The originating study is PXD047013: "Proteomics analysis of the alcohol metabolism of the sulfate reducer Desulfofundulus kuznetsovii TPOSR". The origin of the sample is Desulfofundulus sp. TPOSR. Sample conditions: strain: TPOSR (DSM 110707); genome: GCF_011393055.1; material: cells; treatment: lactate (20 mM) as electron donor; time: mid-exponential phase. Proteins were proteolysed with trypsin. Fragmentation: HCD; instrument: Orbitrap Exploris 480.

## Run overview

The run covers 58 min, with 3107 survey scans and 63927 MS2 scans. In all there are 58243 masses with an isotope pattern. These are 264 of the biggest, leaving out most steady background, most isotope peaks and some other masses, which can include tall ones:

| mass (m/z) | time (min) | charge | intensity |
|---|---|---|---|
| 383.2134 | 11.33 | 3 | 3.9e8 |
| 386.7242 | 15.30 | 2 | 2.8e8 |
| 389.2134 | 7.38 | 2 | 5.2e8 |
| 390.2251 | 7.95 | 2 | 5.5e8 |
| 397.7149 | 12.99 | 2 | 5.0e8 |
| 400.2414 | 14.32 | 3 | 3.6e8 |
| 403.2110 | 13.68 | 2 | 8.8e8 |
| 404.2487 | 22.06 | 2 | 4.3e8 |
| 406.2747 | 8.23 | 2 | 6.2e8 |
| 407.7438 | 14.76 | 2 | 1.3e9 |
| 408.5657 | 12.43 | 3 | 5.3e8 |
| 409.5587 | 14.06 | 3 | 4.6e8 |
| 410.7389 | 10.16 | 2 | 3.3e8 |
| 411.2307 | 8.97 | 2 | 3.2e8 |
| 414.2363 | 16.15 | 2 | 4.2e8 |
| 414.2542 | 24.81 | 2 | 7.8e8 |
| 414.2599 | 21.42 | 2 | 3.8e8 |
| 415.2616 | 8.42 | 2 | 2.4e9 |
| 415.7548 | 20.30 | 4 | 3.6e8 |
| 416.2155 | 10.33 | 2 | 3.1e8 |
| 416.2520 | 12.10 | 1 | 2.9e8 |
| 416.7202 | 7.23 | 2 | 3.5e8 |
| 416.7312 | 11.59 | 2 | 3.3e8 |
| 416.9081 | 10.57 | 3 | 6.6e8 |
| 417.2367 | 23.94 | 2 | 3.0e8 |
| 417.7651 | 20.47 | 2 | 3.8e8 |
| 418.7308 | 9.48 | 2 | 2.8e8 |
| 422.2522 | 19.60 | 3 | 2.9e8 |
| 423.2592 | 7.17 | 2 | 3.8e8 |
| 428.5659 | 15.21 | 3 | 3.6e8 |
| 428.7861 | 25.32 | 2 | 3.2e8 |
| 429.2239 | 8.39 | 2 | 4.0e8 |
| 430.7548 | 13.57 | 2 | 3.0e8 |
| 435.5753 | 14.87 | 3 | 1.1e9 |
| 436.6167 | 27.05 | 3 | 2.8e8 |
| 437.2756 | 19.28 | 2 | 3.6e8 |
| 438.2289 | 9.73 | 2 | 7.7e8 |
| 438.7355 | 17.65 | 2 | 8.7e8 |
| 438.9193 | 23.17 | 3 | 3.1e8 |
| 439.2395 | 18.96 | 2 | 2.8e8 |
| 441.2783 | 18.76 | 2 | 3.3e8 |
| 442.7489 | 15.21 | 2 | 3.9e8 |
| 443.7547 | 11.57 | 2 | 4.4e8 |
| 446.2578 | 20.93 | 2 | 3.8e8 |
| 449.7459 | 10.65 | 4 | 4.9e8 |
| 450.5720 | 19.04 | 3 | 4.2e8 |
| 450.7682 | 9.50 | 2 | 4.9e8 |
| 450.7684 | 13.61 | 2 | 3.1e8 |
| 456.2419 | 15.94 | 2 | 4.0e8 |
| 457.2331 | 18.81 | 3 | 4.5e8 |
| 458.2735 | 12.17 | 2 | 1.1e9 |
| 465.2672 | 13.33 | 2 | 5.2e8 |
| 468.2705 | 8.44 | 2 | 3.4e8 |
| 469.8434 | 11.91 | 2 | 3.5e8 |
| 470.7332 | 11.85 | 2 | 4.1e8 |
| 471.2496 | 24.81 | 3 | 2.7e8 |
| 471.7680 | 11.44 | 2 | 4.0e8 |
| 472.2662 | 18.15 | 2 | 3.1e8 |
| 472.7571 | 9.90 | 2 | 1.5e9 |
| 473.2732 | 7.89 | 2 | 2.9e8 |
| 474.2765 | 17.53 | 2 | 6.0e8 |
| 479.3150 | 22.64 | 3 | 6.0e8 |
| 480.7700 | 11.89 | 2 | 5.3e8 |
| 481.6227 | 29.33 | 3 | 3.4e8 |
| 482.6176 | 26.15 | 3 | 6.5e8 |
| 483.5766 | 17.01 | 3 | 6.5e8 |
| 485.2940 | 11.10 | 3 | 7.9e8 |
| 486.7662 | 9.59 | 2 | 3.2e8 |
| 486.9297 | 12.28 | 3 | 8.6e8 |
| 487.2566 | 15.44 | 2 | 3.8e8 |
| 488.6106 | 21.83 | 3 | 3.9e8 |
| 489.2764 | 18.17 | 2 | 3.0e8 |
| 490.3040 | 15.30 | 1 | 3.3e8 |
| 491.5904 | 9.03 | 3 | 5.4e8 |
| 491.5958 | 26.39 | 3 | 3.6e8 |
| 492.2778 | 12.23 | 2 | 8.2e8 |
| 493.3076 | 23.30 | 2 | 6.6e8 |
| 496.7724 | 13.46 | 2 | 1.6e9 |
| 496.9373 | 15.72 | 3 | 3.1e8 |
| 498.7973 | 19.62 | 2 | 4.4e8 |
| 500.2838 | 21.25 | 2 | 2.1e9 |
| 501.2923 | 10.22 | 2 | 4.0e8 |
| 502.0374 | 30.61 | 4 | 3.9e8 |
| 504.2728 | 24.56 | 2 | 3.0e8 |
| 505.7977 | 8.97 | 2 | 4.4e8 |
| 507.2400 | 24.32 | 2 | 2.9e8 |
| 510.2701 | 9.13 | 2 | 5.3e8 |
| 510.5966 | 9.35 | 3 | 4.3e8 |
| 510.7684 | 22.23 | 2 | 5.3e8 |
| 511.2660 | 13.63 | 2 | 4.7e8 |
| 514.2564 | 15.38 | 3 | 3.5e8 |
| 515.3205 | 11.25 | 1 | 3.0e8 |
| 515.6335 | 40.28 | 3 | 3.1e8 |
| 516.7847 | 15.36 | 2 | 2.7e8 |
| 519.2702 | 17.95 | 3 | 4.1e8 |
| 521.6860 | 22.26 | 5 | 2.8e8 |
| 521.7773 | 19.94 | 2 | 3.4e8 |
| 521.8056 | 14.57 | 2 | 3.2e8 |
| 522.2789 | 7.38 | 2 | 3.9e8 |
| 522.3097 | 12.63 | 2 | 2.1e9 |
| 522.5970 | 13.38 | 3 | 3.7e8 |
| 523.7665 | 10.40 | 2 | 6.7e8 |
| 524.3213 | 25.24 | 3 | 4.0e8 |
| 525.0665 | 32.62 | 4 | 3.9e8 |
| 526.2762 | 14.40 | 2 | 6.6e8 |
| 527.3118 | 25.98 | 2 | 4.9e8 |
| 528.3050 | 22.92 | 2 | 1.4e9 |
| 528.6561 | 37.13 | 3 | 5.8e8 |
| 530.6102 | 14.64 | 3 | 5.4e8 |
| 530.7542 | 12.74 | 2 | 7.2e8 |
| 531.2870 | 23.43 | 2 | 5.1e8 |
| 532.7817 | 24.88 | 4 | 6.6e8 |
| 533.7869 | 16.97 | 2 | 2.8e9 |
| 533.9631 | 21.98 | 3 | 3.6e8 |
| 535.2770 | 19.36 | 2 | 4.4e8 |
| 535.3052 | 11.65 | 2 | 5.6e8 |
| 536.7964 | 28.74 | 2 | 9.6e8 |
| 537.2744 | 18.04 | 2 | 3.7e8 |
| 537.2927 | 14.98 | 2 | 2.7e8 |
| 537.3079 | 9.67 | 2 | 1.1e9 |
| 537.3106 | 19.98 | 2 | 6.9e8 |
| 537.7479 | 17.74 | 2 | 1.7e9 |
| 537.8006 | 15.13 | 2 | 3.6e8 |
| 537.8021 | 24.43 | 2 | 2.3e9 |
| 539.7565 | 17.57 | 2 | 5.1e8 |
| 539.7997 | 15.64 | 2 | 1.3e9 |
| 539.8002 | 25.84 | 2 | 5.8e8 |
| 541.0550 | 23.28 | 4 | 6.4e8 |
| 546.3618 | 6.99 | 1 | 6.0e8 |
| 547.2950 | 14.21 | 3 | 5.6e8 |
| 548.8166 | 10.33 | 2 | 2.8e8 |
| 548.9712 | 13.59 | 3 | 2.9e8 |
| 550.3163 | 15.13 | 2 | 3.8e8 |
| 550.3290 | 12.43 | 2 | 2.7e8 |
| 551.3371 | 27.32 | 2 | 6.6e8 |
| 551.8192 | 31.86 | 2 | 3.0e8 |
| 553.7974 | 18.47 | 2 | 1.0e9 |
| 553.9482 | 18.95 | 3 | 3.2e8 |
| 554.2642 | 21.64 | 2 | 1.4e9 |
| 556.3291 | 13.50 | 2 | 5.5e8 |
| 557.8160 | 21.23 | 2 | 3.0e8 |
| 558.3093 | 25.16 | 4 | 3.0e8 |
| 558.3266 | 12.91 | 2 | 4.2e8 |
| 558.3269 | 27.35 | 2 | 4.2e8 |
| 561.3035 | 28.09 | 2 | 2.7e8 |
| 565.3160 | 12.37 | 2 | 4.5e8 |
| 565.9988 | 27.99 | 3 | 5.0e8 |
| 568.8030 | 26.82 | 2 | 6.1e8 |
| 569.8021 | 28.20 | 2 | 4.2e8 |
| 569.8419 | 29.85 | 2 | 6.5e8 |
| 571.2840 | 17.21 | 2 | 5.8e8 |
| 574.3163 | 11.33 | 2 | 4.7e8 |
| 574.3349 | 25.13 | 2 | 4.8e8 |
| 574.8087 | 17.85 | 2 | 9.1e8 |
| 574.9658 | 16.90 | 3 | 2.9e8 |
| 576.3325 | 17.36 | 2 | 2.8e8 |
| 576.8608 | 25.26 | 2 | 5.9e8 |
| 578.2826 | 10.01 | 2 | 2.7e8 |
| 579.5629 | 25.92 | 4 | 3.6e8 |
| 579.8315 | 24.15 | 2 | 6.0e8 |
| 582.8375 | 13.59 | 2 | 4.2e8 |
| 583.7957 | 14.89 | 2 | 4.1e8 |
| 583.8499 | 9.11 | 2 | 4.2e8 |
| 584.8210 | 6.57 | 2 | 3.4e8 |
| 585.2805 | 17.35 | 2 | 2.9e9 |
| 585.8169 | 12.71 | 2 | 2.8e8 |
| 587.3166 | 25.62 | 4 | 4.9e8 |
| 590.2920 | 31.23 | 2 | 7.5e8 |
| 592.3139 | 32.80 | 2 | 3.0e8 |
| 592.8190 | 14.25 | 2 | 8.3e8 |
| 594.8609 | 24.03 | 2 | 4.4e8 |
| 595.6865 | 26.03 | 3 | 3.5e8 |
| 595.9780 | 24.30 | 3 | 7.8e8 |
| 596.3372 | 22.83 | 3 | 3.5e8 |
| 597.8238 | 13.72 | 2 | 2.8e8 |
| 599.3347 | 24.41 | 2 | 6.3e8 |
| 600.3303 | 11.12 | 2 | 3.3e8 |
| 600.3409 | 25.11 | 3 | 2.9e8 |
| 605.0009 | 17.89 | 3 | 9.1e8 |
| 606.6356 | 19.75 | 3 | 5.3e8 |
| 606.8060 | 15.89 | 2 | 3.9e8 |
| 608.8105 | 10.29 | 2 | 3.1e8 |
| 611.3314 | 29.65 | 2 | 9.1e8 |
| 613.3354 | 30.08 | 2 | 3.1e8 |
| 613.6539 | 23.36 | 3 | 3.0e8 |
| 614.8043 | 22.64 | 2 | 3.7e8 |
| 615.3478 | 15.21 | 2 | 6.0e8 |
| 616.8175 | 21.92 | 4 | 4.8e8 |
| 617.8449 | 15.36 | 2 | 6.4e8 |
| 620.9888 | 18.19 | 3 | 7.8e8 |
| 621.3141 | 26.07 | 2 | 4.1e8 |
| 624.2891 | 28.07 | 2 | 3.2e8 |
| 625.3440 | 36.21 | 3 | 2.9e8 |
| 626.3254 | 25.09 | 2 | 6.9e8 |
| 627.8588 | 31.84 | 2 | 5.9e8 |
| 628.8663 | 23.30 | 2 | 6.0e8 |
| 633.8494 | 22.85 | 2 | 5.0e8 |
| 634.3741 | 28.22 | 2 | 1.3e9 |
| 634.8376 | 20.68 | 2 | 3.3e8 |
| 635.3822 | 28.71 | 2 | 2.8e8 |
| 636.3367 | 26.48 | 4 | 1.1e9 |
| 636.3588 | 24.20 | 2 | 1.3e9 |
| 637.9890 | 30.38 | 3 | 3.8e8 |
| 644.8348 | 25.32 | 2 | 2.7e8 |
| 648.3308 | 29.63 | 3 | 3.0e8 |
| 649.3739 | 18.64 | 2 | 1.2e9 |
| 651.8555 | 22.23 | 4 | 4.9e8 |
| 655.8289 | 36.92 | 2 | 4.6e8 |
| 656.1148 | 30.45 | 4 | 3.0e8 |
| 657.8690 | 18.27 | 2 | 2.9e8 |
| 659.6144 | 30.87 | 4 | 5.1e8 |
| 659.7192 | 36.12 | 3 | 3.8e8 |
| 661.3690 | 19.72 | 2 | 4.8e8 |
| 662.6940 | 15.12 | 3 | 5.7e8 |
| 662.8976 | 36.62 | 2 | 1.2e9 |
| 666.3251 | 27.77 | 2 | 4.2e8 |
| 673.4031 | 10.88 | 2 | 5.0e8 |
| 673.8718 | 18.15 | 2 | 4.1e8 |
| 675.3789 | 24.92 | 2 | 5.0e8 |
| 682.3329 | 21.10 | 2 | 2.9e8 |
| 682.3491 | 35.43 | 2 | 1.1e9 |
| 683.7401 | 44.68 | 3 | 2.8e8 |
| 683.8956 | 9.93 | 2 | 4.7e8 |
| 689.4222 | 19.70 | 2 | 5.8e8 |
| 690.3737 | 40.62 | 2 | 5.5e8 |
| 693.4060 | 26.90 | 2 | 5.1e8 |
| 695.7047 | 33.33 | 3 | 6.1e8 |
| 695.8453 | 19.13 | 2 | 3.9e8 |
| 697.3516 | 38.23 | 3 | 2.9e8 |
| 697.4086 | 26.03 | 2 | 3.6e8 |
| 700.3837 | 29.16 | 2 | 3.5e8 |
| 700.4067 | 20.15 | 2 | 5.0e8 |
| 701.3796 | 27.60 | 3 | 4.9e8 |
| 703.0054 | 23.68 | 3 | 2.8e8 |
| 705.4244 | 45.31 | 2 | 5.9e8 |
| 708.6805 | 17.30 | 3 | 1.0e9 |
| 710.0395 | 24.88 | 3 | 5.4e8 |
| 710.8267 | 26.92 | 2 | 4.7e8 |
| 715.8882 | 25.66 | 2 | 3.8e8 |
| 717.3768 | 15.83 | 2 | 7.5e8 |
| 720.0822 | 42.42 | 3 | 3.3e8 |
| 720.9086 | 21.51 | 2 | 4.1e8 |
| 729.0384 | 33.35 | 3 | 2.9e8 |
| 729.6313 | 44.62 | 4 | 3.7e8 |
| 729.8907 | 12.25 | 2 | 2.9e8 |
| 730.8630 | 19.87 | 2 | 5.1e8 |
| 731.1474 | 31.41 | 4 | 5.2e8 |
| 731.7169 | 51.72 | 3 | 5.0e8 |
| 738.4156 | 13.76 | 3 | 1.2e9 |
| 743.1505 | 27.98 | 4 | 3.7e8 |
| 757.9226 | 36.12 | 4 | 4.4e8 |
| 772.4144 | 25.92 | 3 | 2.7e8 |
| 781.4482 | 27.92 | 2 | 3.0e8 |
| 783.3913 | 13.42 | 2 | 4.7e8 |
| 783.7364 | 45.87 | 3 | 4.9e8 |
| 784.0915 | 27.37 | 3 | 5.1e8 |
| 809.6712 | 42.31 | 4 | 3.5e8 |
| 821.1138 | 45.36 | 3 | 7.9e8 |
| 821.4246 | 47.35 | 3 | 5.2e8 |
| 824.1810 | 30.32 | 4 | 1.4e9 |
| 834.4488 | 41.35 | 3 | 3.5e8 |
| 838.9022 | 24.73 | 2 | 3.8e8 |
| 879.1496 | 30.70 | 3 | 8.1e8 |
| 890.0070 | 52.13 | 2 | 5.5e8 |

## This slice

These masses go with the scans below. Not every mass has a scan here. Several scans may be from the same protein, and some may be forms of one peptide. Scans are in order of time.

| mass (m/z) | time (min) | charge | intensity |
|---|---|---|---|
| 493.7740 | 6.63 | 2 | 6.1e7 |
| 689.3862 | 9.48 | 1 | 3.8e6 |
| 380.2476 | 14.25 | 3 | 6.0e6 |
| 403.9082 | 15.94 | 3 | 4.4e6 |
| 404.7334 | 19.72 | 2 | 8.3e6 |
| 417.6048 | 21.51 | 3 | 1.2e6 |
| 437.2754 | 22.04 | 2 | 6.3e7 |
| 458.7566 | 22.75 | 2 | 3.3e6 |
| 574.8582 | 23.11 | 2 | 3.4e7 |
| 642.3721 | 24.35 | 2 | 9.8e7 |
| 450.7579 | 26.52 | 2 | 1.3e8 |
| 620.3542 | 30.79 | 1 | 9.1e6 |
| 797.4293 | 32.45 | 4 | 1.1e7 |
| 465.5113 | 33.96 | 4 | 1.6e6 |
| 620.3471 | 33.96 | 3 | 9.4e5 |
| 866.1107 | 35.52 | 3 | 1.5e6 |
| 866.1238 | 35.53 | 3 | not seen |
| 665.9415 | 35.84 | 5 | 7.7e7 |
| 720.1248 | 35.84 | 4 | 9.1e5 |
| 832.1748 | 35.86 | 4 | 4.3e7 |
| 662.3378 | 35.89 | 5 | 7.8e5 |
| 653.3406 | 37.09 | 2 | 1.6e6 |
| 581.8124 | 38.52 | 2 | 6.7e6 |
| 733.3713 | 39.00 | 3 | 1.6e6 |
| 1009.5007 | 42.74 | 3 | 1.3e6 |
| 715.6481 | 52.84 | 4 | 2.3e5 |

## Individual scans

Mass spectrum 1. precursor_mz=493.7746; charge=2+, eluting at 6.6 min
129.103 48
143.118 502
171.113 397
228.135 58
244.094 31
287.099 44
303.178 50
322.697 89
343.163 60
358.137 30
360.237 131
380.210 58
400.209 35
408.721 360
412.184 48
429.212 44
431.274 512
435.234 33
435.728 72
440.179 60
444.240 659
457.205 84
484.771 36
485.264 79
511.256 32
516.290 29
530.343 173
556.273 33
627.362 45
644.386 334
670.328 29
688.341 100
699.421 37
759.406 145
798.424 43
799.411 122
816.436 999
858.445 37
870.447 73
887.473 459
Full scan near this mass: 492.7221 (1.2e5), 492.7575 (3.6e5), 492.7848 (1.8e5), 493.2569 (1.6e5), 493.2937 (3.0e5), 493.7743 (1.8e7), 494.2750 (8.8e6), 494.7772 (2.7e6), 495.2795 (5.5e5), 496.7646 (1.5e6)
Putative peptide: VAGDNVAGRK - very strong
From: NADPH-dependent 2,4-dienoyl-CoA reductase, sulfur reductase (SAMN02745219_01747, A0A1M6GIJ0, Desulfofundulus thermosubterraneus)
Explained peaks: 129.10 -> y1-H2O+ | 143.12 -> a2+ | 171.11 -> b2+ | 228.14 -> b3+ | 244.09 -> int. AGD | 287.10 -> int. GDN | 322.70 -> y6++ | 343.16 -> b4+ | 358.14 -> int. AGDN | 360.24 -> y3+ | 380.21 -> y7++ | 400.21 -> y8-NH3++ | 408.72 -> y8++ | 429.21 -> a5+ | 431.27 -> y4+ | 435.23 -> y9-H2O++ | 435.73 -> y9-NH3++ | 440.18 -> b5-NH3+ | 444.24 -> y9++ | 457.21 -> b5+ | 484.77 -> p-H2O++ | 485.26 -> p-NH3++ | 530.34 -> y5+ | 556.27 -> b6+ | 627.36 -> y6-NH3+ | 644.39 -> y6+ | 798.42 -> y8-H2O+ | 799.41 -> y8-NH3+ | 816.44 -> y8+ | 870.45 -> y9-NH3+ | 887.47 -> y9+

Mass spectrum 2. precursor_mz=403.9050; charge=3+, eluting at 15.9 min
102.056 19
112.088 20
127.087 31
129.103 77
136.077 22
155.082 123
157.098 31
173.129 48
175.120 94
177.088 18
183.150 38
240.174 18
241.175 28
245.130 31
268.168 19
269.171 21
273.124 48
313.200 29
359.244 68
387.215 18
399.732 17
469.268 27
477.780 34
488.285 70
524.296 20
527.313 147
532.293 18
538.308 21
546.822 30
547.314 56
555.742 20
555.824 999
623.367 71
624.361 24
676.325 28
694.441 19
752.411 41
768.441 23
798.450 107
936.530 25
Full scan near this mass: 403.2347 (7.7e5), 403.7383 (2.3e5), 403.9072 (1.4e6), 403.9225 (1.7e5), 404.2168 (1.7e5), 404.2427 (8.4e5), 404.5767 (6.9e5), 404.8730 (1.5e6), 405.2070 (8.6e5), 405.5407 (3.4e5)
Putative peptide: VGVRPNVELAR - strong
From: NADPH-dependent 2,4-dienoyl-CoA reductase, sulfur reductase (SAMN02745219_01747, A0A1M6GIJ0, Desulfofundulus thermosubterraneus)
Explained peaks: 102.06 -> immonium E | 112.09 -> immonium R-NH3 | 129.10 -> a2+ | 157.10 -> b2+ | 175.12 -> y1+ | 313.20 -> int. GVR | 359.24 -> y3+ | 399.73 -> y7++ | 469.27 -> y8-NH3++ | 477.78 -> y8++ | 488.29 -> y4+ | 527.31 -> y9++ | 546.82 -> y10-H2O++ | 547.31 -> y10-NH3++ | 555.82 -> y10++ | 623.37 -> b6+ | 798.45 -> y7+

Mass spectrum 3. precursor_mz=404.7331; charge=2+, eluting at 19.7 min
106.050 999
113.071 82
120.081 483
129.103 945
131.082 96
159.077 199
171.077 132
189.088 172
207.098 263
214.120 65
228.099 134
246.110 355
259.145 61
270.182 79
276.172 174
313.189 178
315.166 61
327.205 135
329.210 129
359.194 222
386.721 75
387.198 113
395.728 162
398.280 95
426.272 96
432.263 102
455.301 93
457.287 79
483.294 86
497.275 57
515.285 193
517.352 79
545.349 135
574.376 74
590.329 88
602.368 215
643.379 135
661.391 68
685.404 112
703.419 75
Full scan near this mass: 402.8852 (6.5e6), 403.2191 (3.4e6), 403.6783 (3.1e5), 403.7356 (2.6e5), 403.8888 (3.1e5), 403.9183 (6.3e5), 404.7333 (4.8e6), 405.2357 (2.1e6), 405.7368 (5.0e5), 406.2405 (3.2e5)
Putative peptide: FKGVLGTS - very strong
From: NADPH-dependent 2,4-dienoyl-CoA reductase, sulfur reductase (SAMN02745219_01747, A0A1M6GIJ0, Desulfofundulus thermosubterraneus)
Explained peaks: 106.05 -> y1+ | 120.08 -> immonium F | 131.08 -> int. GT-CO | 159.08 -> int. GT | 189.09 -> y2-H2O+ | 207.10 -> y2+ | 246.11 -> y3-H2O+ | 259.15 -> b2-NH3+ | 270.18 -> int. GVL | 276.17 -> b2+ | 327.21 -> int. GVLG | 359.19 -> y4-H2O+ | 395.73 -> p-H2O++ | 398.28 -> int. KGVL | 432.26 -> b4+ | 515.29 -> y6-H2O+ | 517.35 -> a5+ | 545.35 -> b5+ | 574.38 -> a6+ | 602.37 -> b6+ | 643.38 -> y7-H2O+ | 661.39 -> y7+ | 685.40 -> b7-H2O+ | 703.42 -> b7+

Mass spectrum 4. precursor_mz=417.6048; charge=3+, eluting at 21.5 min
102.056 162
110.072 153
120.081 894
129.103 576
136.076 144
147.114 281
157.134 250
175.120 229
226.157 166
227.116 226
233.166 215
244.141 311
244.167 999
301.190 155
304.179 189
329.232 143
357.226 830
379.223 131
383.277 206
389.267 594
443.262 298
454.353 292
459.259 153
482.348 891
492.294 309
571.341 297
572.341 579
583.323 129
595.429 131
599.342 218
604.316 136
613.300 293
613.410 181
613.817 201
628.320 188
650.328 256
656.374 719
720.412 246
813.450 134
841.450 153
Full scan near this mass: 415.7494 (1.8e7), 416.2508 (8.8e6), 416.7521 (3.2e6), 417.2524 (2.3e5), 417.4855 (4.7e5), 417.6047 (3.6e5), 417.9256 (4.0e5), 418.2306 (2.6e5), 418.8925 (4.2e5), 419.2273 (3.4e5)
Putative peptide: RIVIIGGVAAGPK - very strong
From: NADPH-dependent 2,4-dienoyl-CoA reductase, sulfur reductase (SAMN02745219_01747, A0A1M6GIJ0, Desulfofundulus thermosubterraneus)
Explained peaks: 129.10 -> y1-H2O+ | 147.11 -> y1+ | 226.16 -> y2-H2O+ | 233.17 -> b4-NH3++ | 244.17 -> y2+ | 301.19 -> y3+ | 443.26 -> y5+ | 454.35 -> a4+ | 482.35 -> b4+ | 595.43 -> b5+ | 656.37 -> y8+

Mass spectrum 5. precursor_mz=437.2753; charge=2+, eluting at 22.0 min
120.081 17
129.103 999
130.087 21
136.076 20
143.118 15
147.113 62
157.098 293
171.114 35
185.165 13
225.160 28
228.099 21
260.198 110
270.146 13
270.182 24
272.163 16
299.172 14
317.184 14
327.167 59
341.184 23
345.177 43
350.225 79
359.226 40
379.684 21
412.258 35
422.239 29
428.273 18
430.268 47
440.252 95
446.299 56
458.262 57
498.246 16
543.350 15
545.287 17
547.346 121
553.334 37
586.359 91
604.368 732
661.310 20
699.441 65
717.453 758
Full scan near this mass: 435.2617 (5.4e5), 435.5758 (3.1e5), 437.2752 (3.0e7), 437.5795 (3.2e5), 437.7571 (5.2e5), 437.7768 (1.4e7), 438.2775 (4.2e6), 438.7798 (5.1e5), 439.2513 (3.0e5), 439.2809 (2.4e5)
Putative peptide: GVLGTSVLK - very strong
From: NADPH-dependent 2,4-dienoyl-CoA reductase, sulfur reductase (SAMN02745219_01747, A0A1M6GIJ0, Desulfofundulus thermosubterraneus)
Explained peaks: 129.10 -> a2+ | 130.09 -> y1-NH3+ | 143.12 -> int. LG-CO | 147.11 -> y1+ | 157.10 -> b2+ | 171.11 -> int. LG | 260.20 -> y2+ | 270.18 -> b3+ | 272.16 -> int. LGT | 345.18 -> int. GTSV | 350.23 -> y7-H2O++ | 428.27 -> p-H2O++ | 446.30 -> y4+ | 547.35 -> y5+ | 586.36 -> y6-H2O+ | 604.37 -> y6+ | 699.44 -> y7-H2O+ | 717.45 -> y7+

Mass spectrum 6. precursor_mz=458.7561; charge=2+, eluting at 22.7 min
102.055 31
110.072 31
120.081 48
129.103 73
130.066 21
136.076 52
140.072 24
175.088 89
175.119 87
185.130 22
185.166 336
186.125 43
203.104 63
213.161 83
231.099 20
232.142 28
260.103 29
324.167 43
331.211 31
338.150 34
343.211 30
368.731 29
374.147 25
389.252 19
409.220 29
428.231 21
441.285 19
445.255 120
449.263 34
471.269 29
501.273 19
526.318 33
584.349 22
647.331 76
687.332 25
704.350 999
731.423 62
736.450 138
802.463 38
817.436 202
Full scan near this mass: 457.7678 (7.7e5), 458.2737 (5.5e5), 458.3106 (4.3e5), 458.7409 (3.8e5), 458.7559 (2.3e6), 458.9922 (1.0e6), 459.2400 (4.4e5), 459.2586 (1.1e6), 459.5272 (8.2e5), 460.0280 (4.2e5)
Putative peptide: VLGW[Oxidation]NVGR - strong
From: NADPH-dependent 2,4-dienoyl-CoA reductase, sulfur reductase (SAMN02745219_01747, A0A1M6GIJ0, Desulfofundulus thermosubterraneus)
Explained peaks: 175.12 -> y1+ | 185.17 -> a2+ | 213.16 -> b2+ | 232.14 -> y2+ | 260.10 -> int. GW[Oxidation] | 324.17 -> y5++ | 331.21 -> y3+ | 374.15 -> int. GW[Oxidation]N | 409.22 -> y7++ | 428.23 -> y4-NH3+ | 445.26 -> y4+ | 647.33 -> y5+ | 687.33 -> y6-NH3+ | 704.35 -> y6+ | 817.44 -> y7+

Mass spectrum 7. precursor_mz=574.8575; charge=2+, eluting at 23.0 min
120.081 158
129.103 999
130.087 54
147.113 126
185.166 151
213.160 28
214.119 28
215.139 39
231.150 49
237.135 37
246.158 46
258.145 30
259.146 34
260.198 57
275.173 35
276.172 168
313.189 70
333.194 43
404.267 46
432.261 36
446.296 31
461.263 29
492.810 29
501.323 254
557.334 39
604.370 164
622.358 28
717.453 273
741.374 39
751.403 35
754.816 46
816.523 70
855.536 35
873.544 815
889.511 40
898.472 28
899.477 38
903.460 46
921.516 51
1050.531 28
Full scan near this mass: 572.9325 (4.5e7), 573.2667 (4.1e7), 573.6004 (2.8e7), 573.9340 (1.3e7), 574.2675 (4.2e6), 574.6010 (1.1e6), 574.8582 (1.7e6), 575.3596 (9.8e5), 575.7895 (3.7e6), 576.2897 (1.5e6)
Relative to scan 5, this peptide measures about 275.16 Da heavier. Recurring here: that scan's y1+, y2+, y4+, y6+ and y7+. Shifted by that mass: that scan's b2+ to 432.26 (b4+ here).
Putative peptide: FKGVLGTSVLK - very strong
From: NADPH-dependent 2,4-dienoyl-CoA reductase, sulfur reductase (SAMN02745219_01747, A0A1M6GIJ0, Desulfofundulus thermosubterraneus)
Explained peaks: 120.08 -> immonium F | 129.10 -> y1-H2O+ | 130.09 -> y1-NH3+ | 147.11 -> y1+ | 185.17 -> int. VL-CO | 213.16 -> int. VL | 259.15 -> b2-NH3+ | 260.20 -> y2+ | 276.17 -> b2+ | 333.19 -> b3+ | 404.27 -> a4+ | 432.26 -> b4+ | 446.30 -> y4+ | 492.81 -> y10-NH3++ | 501.32 -> y10++ | 604.37 -> y6+ | 717.45 -> y7+ | 816.52 -> y8+ | 855.54 -> y9-H2O+ | 873.54 -> y9+ | 889.51 -> b9+

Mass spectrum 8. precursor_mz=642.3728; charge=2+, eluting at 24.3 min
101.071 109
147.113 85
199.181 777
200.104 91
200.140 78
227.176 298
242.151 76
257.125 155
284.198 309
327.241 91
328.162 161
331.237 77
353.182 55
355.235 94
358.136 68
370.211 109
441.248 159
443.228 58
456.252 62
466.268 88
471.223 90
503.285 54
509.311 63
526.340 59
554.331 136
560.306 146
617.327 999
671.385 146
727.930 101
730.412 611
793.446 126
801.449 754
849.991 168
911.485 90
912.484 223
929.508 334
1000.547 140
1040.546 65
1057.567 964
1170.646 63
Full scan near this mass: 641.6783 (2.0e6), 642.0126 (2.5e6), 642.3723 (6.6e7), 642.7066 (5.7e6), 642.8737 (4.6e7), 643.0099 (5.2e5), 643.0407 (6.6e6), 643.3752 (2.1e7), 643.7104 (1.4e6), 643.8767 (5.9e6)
Putative peptide: LLGAQAIGGGDAIK - very strong
From: NADPH-dependent 2,4-dienoyl-CoA reductase, sulfur reductase (SAMN02745219_01747, A0A1M6GIJ0, Desulfofundulus thermosubterraneus)
Explained peaks: 101.07 -> immonium Q | 147.11 -> y1+ | 199.18 -> a2+ | 200.10 -> int. AQ | 227.18 -> b2+ | 242.15 -> int. LGA | 257.13 -> int. GAQ | 284.20 -> b3+ | 327.24 -> a4+ | 328.16 -> int. GAQA | 331.24 -> y3+ | 355.24 -> b4+ | 370.21 -> int. LGAQ | 456.25 -> y10-H2O++ | 466.27 -> b5-NH3+ | 503.29 -> y5+ | 526.34 -> a6+ | 554.33 -> b6+ | 560.31 -> y6+ | 617.33 -> y7+ | 730.41 -> y8+ | 801.45 -> y9+ | 912.48 -> y10-NH3+ | 929.51 -> y10+ | 1000.55 -> y11+ | 1040.55 -> y12-NH3+ | 1057.57 -> y12+ | 1170.65 -> y13+

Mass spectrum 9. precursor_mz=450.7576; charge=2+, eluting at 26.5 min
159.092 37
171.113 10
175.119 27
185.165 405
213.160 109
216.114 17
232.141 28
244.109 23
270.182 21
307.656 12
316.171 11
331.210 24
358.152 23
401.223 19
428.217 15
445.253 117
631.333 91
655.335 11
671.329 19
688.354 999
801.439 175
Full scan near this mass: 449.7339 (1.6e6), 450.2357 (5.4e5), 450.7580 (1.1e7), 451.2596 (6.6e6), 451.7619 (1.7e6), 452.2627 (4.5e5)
Relative to scan 6, this peptide measures about 16.00 Da lighter. The peaks in common include that scan's b2+, y1+, y2+, y3+ and y4+. Shifted by that mass, divided by the ion's charge: that scan's y5+ to 631.33, y5++ to 316.17, y6+ to 688.35, y7+ to 801.44, y7++ to 401.22.
Putative peptide: VLGWNVGR - very strong
From: NADPH-dependent 2,4-dienoyl-CoA reductase, sulfur reductase (SAMN02745219_01747, A0A1M6GIJ0, Desulfofundulus thermosubterraneus)
Explained peaks: 159.09 -> immonium W | 171.11 -> int. LG | 175.12 -> y1+ | 185.17 -> a2+ | 213.16 -> b2+ | 216.11 -> int. GW-CO | 232.14 -> y2+ | 244.11 -> int. GW | 270.18 -> b3+ | 307.66 -> y5-NH3++ | 316.17 -> y5++ | 331.21 -> y3+ | 358.15 -> int. GWN | 401.22 -> y7++ | 445.25 -> y4+ | 631.33 -> y5+ | 671.33 -> y6-NH3+ | 688.35 -> y6+ | 801.44 -> y7+

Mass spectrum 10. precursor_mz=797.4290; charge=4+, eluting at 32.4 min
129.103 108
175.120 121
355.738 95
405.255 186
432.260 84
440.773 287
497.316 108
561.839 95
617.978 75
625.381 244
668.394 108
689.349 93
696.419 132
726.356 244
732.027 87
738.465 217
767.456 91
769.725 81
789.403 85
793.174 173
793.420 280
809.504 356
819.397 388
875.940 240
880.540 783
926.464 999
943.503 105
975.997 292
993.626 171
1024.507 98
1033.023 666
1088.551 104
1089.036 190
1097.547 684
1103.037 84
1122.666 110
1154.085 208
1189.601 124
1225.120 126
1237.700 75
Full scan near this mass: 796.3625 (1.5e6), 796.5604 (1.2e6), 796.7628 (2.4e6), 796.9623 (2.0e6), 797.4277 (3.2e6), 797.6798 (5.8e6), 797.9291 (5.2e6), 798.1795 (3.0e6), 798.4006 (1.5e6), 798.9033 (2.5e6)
Putative peptide: ILRGNALAALENVTLWHERDISHSSVER - weak
Explained peaks: 175.12 -> y1+ | 405.26 -> b8++ | 432.26 -> b9-NH3++ | 440.77 -> b9++ | 497.32 -> b10++ | 561.84 -> b11++ | 617.98 -> y15+++ | 625.38 -> b6+ | 668.39 -> b13++ | 726.36 -> y12++ | 732.03 -> y18+++ | 738.47 -> b7+ | 769.73 -> y19+++ | 793.17 -> p-NH3++++ | 793.42 -> p-NH3++++ M+1 | 809.50 -> b8+ | 819.40 -> y13++ | 875.94 -> y14++ | 880.54 -> b9+ | 926.46 -> y15++ | 976.00 -> y16++ | 993.63 -> b10+ | 1024.51 -> y17-NH3++ | 1033.02 -> y17++ | 1089.04 -> y18-NH3++ | 1097.55 -> y18++ | 1122.67 -> b11+ | 1154.09 -> y19++ | 1189.60 -> y20++ | 1225.12 -> y21++

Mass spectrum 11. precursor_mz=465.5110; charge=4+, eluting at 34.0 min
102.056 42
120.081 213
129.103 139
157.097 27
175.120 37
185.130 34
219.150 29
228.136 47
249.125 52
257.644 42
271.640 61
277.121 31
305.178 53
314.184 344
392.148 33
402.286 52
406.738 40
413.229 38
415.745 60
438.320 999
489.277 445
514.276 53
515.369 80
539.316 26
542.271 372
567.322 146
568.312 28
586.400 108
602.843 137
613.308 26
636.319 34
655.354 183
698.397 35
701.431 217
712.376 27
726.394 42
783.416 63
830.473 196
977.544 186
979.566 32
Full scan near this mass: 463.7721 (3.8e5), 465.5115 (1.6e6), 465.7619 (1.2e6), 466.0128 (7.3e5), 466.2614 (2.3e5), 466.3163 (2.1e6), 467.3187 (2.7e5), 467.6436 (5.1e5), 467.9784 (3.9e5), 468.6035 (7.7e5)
Putative peptide: AARNELAGVFEDALKVR - very strong
From: UPF0235 protein SAMN02745219_00670 (SAMN02745219_00670, A0A1M6CG85, Desulfofundulus thermosubterraneus)
Explained peaks: 102.06 -> immonium E | 120.08 -> immonium F | 129.10 -> int. GV-CO | 157.10 -> int. GV | 175.12 -> y1+ | 185.13 -> int. LA | 228.14 -> int. AGV | 249.13 -> int. FE-CO | 271.64 -> b5++ | 277.12 -> int. FE | 392.15 -> int. FED | 402.29 -> y3+ | 406.74 -> y7-H2O++ | 413.23 -> b4+ | 415.75 -> y7++ | 489.28 -> y8++ | 514.28 -> a5+ | 515.37 -> y4+ | 542.27 -> b5+ | 567.32 -> y10++ | 586.40 -> y5+ | 602.84 -> y11++ | 655.35 -> b6+ | 698.40 -> a7+ | 701.43 -> y6+ | 726.39 -> b7+ | 783.42 -> b8+ | 830.47 -> y7+ | 977.54 -> y8+

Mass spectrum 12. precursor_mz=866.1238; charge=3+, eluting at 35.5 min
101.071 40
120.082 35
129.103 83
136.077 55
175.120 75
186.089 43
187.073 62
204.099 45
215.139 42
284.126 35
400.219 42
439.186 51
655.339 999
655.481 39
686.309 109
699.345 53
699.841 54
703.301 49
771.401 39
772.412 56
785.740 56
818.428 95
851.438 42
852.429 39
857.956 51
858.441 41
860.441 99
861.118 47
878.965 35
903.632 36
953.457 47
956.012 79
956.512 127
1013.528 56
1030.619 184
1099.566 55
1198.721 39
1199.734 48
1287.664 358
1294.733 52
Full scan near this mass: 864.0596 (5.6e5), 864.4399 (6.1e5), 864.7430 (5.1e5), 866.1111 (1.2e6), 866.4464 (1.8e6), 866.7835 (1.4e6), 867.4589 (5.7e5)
Putative peptide: LD[Methyl]RGDDFILLDVRTPEQFNYR - very weak or LDRGD[Methyl]DFILLDVRTPEQFNYR - very weak or LDR[Methyl]GDDFILLDVRTPEQFNYR - very weak
From: NADPH-dependent 2,4-dienoyl-CoA reductase, sulfur reductase (SAMN02745219_01747, A0A1M6GIJ0, Desulfofundulus thermosubterraneus), if the peptide is right
Explained peaks (top candidate): 101.07 -> immonium Q | 120.08 -> immonium F | 136.08 -> immonium Y | 175.12 -> y1+ | 215.14 -> a2+ | 655.34 -> y10++ | 686.31 -> b6+ | 860.44 -> p-NH3+++ | 953.46 -> y7+ | 956.01 -> y15++ | 956.51 -> y15++ M+1 | 1013.53 -> y16++ | 1287.66 -> b11+

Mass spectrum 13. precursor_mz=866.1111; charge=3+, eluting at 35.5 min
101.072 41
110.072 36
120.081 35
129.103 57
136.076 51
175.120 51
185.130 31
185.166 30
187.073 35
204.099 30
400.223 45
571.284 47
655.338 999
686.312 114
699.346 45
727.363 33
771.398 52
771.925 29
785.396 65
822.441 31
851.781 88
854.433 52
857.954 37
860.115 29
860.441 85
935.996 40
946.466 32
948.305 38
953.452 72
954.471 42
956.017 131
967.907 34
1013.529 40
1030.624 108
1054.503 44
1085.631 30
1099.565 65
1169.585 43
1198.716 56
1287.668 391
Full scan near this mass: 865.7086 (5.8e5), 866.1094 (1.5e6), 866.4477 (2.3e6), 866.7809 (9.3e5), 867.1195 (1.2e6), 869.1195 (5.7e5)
Putative peptide: not identified

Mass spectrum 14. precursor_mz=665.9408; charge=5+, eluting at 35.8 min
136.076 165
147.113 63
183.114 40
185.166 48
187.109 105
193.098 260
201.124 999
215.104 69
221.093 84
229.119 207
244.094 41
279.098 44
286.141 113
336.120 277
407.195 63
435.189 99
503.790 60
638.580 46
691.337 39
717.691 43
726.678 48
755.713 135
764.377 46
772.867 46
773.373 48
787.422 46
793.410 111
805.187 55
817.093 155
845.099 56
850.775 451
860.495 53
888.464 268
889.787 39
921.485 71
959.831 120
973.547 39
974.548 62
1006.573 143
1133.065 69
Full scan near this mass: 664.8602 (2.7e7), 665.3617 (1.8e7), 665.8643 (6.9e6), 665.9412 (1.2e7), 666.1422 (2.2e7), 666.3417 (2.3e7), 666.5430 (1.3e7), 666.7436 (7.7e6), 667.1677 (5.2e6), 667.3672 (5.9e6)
Putative peptide: DLGYDVITAINATHDRTHYYPGHDNLLIK - strong
From: NADPH-dependent 2,4-dienoyl-CoA reductase, sulfur reductase (SAMN02745219_01747, A0A1M6GIJ0, Desulfofundulus thermosubterraneus)
Explained peaks: 136.08 -> immonium Y | 147.11 -> y1+ | 187.11 -> int. DV-CO | 193.10 -> int. GY-CO | 201.12 -> a2+ | 215.10 -> int. DV | 221.09 -> int. GY | 229.12 -> b2+ | 279.10 -> int. YD | 286.14 -> b3+ | 336.12 -> int. GYD | 435.19 -> int. GYDV | 503.79 -> y9++ | 717.69 -> y18+++ | 755.71 -> y19+++ | 793.41 -> y20+++ | 817.09 -> y21+++ | 850.78 -> y22+++ | 888.46 -> y23+++ | 959.83 -> y25+++ | 1006.57 -> y9+ | 1133.07 -> y19++

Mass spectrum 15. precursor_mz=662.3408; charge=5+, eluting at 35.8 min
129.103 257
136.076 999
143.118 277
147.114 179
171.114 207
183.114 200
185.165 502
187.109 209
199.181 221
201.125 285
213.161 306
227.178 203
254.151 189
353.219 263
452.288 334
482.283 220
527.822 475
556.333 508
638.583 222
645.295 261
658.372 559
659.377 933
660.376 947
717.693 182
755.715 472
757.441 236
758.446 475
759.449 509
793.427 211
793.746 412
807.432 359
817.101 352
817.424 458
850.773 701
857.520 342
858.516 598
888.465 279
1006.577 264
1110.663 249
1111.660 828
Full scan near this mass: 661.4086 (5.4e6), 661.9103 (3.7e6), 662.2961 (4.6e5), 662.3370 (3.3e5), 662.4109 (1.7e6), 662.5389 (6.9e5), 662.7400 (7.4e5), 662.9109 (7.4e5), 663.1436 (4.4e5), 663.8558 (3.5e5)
Putative peptide: D[Dehydrated]LGYDVITAINATHDRTHYYPGHDNLLIK - very weak or DLGYD[Dehydrated]VITAINATHDRTHYYPGHDNLLIK - very weak or DLGYDVIT[Dehydrated]AINATHDRTHYYPGHDNLLIK - very weak or DLGYDVITAINAT[Dehydrated]HDRTHYYPGHDNLLIK - very weak
From: NADPH-dependent 2,4-dienoyl-CoA reductase, sulfur reductase (SAMN02745219_01747, A0A1M6GIJ0, Desulfofundulus thermosubterraneus), if the peptide is right
Explained peaks (top candidate): 129.10 -> y1-H2O+ | 136.08 -> immonium Y | 147.11 -> y1+ | 183.11 -> a2+ | 645.30 -> b6+ | 717.69 -> y18+++ | 755.72 -> y19+++ | 850.77 -> y22+++ | 888.47 -> y23+++ | 1006.58 -> y9+

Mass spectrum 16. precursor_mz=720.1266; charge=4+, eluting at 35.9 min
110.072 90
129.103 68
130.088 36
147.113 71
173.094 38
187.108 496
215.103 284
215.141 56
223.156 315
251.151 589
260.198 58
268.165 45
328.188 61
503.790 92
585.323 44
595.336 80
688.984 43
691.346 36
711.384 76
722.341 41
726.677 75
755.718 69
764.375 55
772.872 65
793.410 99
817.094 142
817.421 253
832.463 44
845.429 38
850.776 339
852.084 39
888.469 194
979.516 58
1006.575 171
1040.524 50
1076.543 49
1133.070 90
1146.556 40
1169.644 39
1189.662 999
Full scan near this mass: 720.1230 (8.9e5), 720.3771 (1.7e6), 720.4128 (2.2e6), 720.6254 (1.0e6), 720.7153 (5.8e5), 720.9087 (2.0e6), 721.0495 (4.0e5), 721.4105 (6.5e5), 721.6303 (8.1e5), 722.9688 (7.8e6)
Compared with scan 14, the neutral mass is about 448.19 Da lighter. The two peak together, so the shorter may have broken off the longer in the ion source. The peaks in common include scan 14's y9+, y9++, y19++, y19+++, y20+++, y21+++, y22+++ and y23+++.
Putative peptide: DVITAINATHDRTHYYPGHDNLLIK - strong
From: NADPH-dependent 2,4-dienoyl-CoA reductase, sulfur reductase (SAMN02745219_01747, A0A1M6GIJ0, Desulfofundulus thermosubterraneus)
Explained peaks: 110.07 -> immonium H | 129.10 -> y1-H2O+ | 130.09 -> y1-NH3+ | 147.11 -> y1+ | 173.09 -> int. TA | 187.11 -> a2+ | 215.10 -> b2+ | 215.14 -> int. IT | 260.20 -> y2+ | 328.19 -> b3+ | 503.79 -> y9++ | 585.32 -> y10++ | 755.72 -> y19+++ | 793.41 -> y20+++ | 817.09 -> y21+++ | 850.78 -> y22+++ | 888.47 -> y23+++ | 1006.58 -> y9+ | 1040.52 -> y17++ | 1133.07 -> y19++ | 1169.64 -> y10+

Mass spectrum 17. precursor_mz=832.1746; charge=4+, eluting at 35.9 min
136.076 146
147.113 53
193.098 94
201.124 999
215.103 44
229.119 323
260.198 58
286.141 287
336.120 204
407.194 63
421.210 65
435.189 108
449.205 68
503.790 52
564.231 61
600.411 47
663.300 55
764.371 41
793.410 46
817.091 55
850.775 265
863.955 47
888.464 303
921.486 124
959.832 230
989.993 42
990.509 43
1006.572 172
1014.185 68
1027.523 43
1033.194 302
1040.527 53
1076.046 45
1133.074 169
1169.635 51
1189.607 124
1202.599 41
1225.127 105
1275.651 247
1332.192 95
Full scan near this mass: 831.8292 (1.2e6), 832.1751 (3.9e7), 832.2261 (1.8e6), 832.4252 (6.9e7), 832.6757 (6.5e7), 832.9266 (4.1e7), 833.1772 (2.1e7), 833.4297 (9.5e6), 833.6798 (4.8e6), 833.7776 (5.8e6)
The same neutral mass as scan 14, at another charge and at about the same time. Recurring here: that scan's y9+, y9++, y19++, y20+++, y21+++, y22+++, y23+++ and y25+++.
Putative peptide: DLGYDVITAINATHDRTHYYPGHDNLLIK - very strong
From: NADPH-dependent 2,4-dienoyl-CoA reductase, sulfur reductase (SAMN02745219_01747, A0A1M6GIJ0, Desulfofundulus thermosubterraneus)
Explained peaks: 136.08 -> immonium Y | 147.11 -> y1+ | 201.12 -> a2+ | 215.10 -> int. DV | 229.12 -> b2+ | 260.20 -> y2+ | 286.14 -> b3+ | 336.12 -> int. GYD | 421.21 -> a4+ | 435.19 -> int. GYDV | 449.21 -> b4+ | 503.79 -> y9++ | 564.23 -> b5+ | 600.41 -> y5+ | 663.30 -> b6+ | 793.41 -> y20+++ | 817.09 -> y21+++ | 850.78 -> y22+++ | 863.96 -> y14++ | 888.46 -> y23+++ | 959.83 -> y25+++ | 989.99 -> y16++ | 1006.57 -> y9+ | 1014.19 -> y26+++ | 1033.19 -> y27+++ | 1040.53 -> y17++ | 1076.05 -> y18++ | 1133.07 -> y19++ | 1169.64 -> y10+ | 1189.61 -> y20++ | 1225.13 -> y21++ | 1275.65 -> y22++ | 1332.19 -> y23++

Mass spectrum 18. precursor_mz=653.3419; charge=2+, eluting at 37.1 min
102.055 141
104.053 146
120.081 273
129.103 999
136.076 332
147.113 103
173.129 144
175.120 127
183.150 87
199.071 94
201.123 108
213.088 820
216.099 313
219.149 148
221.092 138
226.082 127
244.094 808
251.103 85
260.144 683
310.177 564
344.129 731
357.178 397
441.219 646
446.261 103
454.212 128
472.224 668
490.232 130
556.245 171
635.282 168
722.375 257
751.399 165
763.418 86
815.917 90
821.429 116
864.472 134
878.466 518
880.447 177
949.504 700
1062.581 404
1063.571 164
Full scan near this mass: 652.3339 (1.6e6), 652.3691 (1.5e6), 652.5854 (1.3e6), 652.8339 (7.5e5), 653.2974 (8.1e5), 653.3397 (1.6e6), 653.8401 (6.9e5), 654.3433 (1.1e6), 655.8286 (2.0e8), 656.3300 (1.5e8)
Putative peptide: NELAGVFEDALK - very strong
From: UPF0235 protein SAMN02745219_00670 (SAMN02745219_00670, A0A1M6CG85, Desulfofundulus thermosubterraneus)
Explained peaks: 102.06 -> immonium E | 120.08 -> immonium F | 129.10 -> y1-H2O+ | 147.11 -> y1+ | 216.10 -> a2+ | 226.08 -> b2-H2O+ | 244.09 -> b2+ | 357.18 -> b3+ | 446.26 -> y4+ | 722.38 -> y6+ | 821.43 -> y7+ | 878.47 -> y8+ | 949.50 -> y9+ | 1062.58 -> y10+

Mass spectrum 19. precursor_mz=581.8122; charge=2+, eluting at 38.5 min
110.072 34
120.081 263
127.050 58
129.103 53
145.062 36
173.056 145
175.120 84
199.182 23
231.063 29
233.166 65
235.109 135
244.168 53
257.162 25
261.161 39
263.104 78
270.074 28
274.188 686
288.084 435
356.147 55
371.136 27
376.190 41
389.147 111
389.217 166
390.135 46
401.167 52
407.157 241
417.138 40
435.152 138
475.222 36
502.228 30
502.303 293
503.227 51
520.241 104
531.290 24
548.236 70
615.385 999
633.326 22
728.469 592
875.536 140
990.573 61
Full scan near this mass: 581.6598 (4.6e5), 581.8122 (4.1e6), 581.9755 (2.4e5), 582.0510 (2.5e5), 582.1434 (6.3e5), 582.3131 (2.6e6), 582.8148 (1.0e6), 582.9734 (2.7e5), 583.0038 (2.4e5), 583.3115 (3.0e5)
Putative peptide: GDDFILLDVR - very strong
From: NADPH-dependent 2,4-dienoyl-CoA reductase, sulfur reductase (SAMN02745219_01747, A0A1M6GIJ0, Desulfofundulus thermosubterraneus)
Explained peaks: 120.08 -> immonium F | 145.06 -> a2+ | 173.06 -> b2+ | 175.12 -> y1+ | 231.06 -> int. DD | 233.17 -> int. FI-CO | 235.11 -> int. DF-CO | 257.16 -> y2-NH3+ | 261.16 -> int. FI | 263.10 -> int. DF | 270.07 -> b3-H2O+ | 274.19 -> y2+ | 288.08 -> b3+ | 376.19 -> int. DFI | 389.22 -> y3+ | 407.16 -> a4+ | 417.14 -> b4-H2O+ | 435.15 -> b4+ | 502.30 -> y4+ | 520.24 -> a5+ | 548.24 -> b5+ | 615.39 -> y5+ | 728.47 -> y6+ | 875.54 -> y7+ | 990.57 -> y8+

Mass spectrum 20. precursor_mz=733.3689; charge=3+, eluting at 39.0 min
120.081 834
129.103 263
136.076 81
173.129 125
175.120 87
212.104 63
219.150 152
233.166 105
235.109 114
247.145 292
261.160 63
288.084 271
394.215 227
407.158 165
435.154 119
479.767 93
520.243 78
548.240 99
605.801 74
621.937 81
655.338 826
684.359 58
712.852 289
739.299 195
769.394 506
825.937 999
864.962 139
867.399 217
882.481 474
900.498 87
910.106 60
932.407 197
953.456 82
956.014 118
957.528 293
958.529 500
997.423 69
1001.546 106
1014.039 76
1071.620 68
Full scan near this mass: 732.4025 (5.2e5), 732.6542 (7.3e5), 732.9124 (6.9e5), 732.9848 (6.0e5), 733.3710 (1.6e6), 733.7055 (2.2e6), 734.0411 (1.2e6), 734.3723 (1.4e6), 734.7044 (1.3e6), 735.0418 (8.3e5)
Relative to scan 19, the neutral mass is about 1035.48 Da heavier. Recurring here: that scan's b3+, b4+, b5+ and y1+.
Putative peptide: GDDFILLDVRTPEQFNYR - very strong
From: NADPH-dependent 2,4-dienoyl-CoA reductase, sulfur reductase (SAMN02745219_01747, A0A1M6GIJ0, Desulfofundulus thermosubterraneus)
Explained peaks: 120.08 -> immonium F | 136.08 -> immonium Y | 175.12 -> y1+ | 233.17 -> int. FI-CO | 261.16 -> int. FI | 288.08 -> b3+ | 407.16 -> a4+ | 435.15 -> b4+ | 520.24 -> a5+ | 548.24 -> b5+ | 605.80 -> y9++ | 655.34 -> y10++ | 712.85 -> y11++ | 769.39 -> y12++ | 825.94 -> y13++ | 882.48 -> y14++ | 953.46 -> y7+ | 956.01 -> y15++

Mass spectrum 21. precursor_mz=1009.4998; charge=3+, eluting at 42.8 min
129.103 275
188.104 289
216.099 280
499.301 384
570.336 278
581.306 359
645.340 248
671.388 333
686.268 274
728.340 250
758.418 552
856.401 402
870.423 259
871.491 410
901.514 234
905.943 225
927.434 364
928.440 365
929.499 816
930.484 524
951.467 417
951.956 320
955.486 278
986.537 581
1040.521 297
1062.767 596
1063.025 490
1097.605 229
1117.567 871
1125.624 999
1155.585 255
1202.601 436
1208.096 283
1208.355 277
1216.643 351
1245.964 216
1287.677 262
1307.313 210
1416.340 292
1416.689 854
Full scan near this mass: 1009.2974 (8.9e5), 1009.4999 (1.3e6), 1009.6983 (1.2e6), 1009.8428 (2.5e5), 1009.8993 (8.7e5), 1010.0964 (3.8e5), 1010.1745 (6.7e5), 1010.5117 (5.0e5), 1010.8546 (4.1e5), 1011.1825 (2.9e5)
Putative peptide: APGRPFGFVPVPDGSEEAVMDLSTAGPLGR - strong
From: PDZ domain-containing protein (SAMN02745219_00571, A0A1M6C310, Desulfofundulus thermosubterraneus)
Explained peaks: 499.30 -> y5+ | 570.34 -> y6+ | 645.34 -> int. PFGFVP | 671.39 -> y7+ | 758.42 -> y8+ | 870.42 -> b17++ | 871.49 -> y9+ | 905.94 -> b18++ | 929.50 -> b9+ | 951.47 -> y19++ | 955.49 -> b19++ | 986.54 -> y10+ | 1040.52 -> y21-H2O++ | 1117.57 -> y11+ | 1125.62 -> b11+ | 1216.64 -> y12+ | 1287.68 -> y13+ | 1416.69 -> y14+

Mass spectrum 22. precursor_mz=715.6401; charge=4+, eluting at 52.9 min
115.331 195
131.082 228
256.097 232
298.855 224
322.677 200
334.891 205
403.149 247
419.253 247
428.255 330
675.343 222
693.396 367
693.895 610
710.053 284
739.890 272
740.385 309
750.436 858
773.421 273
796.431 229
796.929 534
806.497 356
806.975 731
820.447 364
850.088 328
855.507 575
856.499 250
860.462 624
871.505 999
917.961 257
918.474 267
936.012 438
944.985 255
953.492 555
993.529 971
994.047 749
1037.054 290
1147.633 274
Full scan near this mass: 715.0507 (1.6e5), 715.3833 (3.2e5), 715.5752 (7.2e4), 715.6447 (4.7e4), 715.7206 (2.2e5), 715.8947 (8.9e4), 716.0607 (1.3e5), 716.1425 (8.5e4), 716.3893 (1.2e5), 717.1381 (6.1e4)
Putative peptide: SLRQVVTAVADGAIAAVSAEKYLEQNR - weak
From: Thioredoxin reductase (SAMN02745219_00932, A0A1M6DIU9, Desulfofundulus thermosubterraneus), if the peptide is right
Explained peaks: 419.25 -> b8-H2O++ | 428.26 -> b8++ | 739.89 -> y13++ | 740.39 -> y13++ M+1 | 796.43 -> y14++ | 855.51 -> b8+ | 860.46 -> y16++ | 917.96 -> y17++ | 944.99 -> y18-NH3++ | 953.49 -> y18++

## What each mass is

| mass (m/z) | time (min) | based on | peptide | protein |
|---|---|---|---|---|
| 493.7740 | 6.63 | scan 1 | VAGDNVAGRK | NADPH-dependent 2,4-dienoyl-CoA reductase, sulfur reductase (A0A1M6GIJ0) |
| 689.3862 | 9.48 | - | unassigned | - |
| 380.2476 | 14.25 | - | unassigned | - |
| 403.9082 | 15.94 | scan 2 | VGVRPNVELAR | NADPH-dependent 2,4-dienoyl-CoA reductase, sulfur reductase (A0A1M6GIJ0) |
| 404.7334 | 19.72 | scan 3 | FKGVLGTS | NADPH-dependent 2,4-dienoyl-CoA reductase, sulfur reductase (A0A1M6GIJ0) |
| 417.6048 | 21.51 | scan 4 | RIVIIGGVAAGPK | NADPH-dependent 2,4-dienoyl-CoA reductase, sulfur reductase (A0A1M6GIJ0) |
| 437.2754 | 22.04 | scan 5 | GVLGTSVLK | NADPH-dependent 2,4-dienoyl-CoA reductase, sulfur reductase (A0A1M6GIJ0) |
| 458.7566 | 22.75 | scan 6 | VLGW[Oxidation]NVGR | NADPH-dependent 2,4-dienoyl-CoA reductase, sulfur reductase (A0A1M6GIJ0) |
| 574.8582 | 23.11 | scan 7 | FKGVLGTSVLK | NADPH-dependent 2,4-dienoyl-CoA reductase, sulfur reductase (A0A1M6GIJ0) |
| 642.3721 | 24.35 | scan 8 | LLGAQAIGGGDAIK | NADPH-dependent 2,4-dienoyl-CoA reductase, sulfur reductase (A0A1M6GIJ0) |
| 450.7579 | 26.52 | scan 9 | VLGWNVGR | NADPH-dependent 2,4-dienoyl-CoA reductase, sulfur reductase (A0A1M6GIJ0) |
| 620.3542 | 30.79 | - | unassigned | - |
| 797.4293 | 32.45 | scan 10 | ILRGNALAALENVTLWHERDISHSSVER (only a guess) | - |
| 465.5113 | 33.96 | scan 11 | AARNELAGVFEDALKVR | UPF0235 protein SAMN02745219_00670 (A0A1M6CG85) |
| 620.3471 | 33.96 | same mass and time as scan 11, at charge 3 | AARNELAGVFEDALKVR | UPF0235 protein SAMN02745219_00670 (A0A1M6CG85) |
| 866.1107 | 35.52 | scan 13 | unassigned | - |
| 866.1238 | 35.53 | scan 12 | LD[Methyl]RGDDFILLDVRTPEQFNYR (only a guess) | NADPH-dependent 2,4-dienoyl-CoA reductase, sulfur reductase (A0A1M6GIJ0), if the peptide is right |
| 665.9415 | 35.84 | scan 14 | DLGYDVITAINATHDRTHYYPGHDNLLIK | NADPH-dependent 2,4-dienoyl-CoA reductase, sulfur reductase (A0A1M6GIJ0) |
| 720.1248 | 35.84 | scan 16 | DVITAINATHDRTHYYPGHDNLLIK | NADPH-dependent 2,4-dienoyl-CoA reductase, sulfur reductase (A0A1M6GIJ0) |
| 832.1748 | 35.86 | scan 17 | DLGYDVITAINATHDRTHYYPGHDNLLIK | NADPH-dependent 2,4-dienoyl-CoA reductase, sulfur reductase (A0A1M6GIJ0) |
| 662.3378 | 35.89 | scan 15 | D[Dehydrated]LGYDVITAINATHDRTHYYPGHDNLLIK (only a guess) | NADPH-dependent 2,4-dienoyl-CoA reductase, sulfur reductase (A0A1M6GIJ0), if the peptide is right |
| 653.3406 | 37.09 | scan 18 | NELAGVFEDALK | UPF0235 protein SAMN02745219_00670 (A0A1M6CG85) |
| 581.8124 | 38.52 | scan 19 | GDDFILLDVR | NADPH-dependent 2,4-dienoyl-CoA reductase, sulfur reductase (A0A1M6GIJ0) |
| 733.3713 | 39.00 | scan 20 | GDDFILLDVRTPEQFNYR | NADPH-dependent 2,4-dienoyl-CoA reductase, sulfur reductase (A0A1M6GIJ0) |
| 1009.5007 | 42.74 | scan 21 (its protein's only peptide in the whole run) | APGRPFGFVPVPDGSEEAVMDLSTAGPLGR | PDZ domain-containing protein (A0A1M6C310) (rests on one peptide) |
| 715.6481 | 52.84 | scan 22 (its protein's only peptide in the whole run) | SLRQVVTAVADGAIAAVSAEKYLEQNR (uncertain) | Thioredoxin reductase (A0A1M6DIU9), if the peptide is right (rests on one peptide) |

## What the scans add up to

- Scans 1, 2, 3, 4, 5, 6, 7, 8, 9, 14, 16, 17, 19 and 20: 12 peptides of NADPH-dependent 2,4-dienoyl-CoA reductase, sulfur reductase (SAMN02745219_01747, A0A1M6GIJ0, Desulfofundulus thermosubterraneus). These scans cover residues 3-15, 250-260, 317-326, 329-347, 357-385, 395-408 and 474-491 of its 559 residues. Scans 12 and 15 may belong here too.
- Scans 11 and 18: 2 peptides of UPF0235 protein SAMN02745219_00670 (SAMN02745219_00670, A0A1M6CG85, Desulfofundulus thermosubterraneus). These scans cover residues 21-37 of its 97 residues.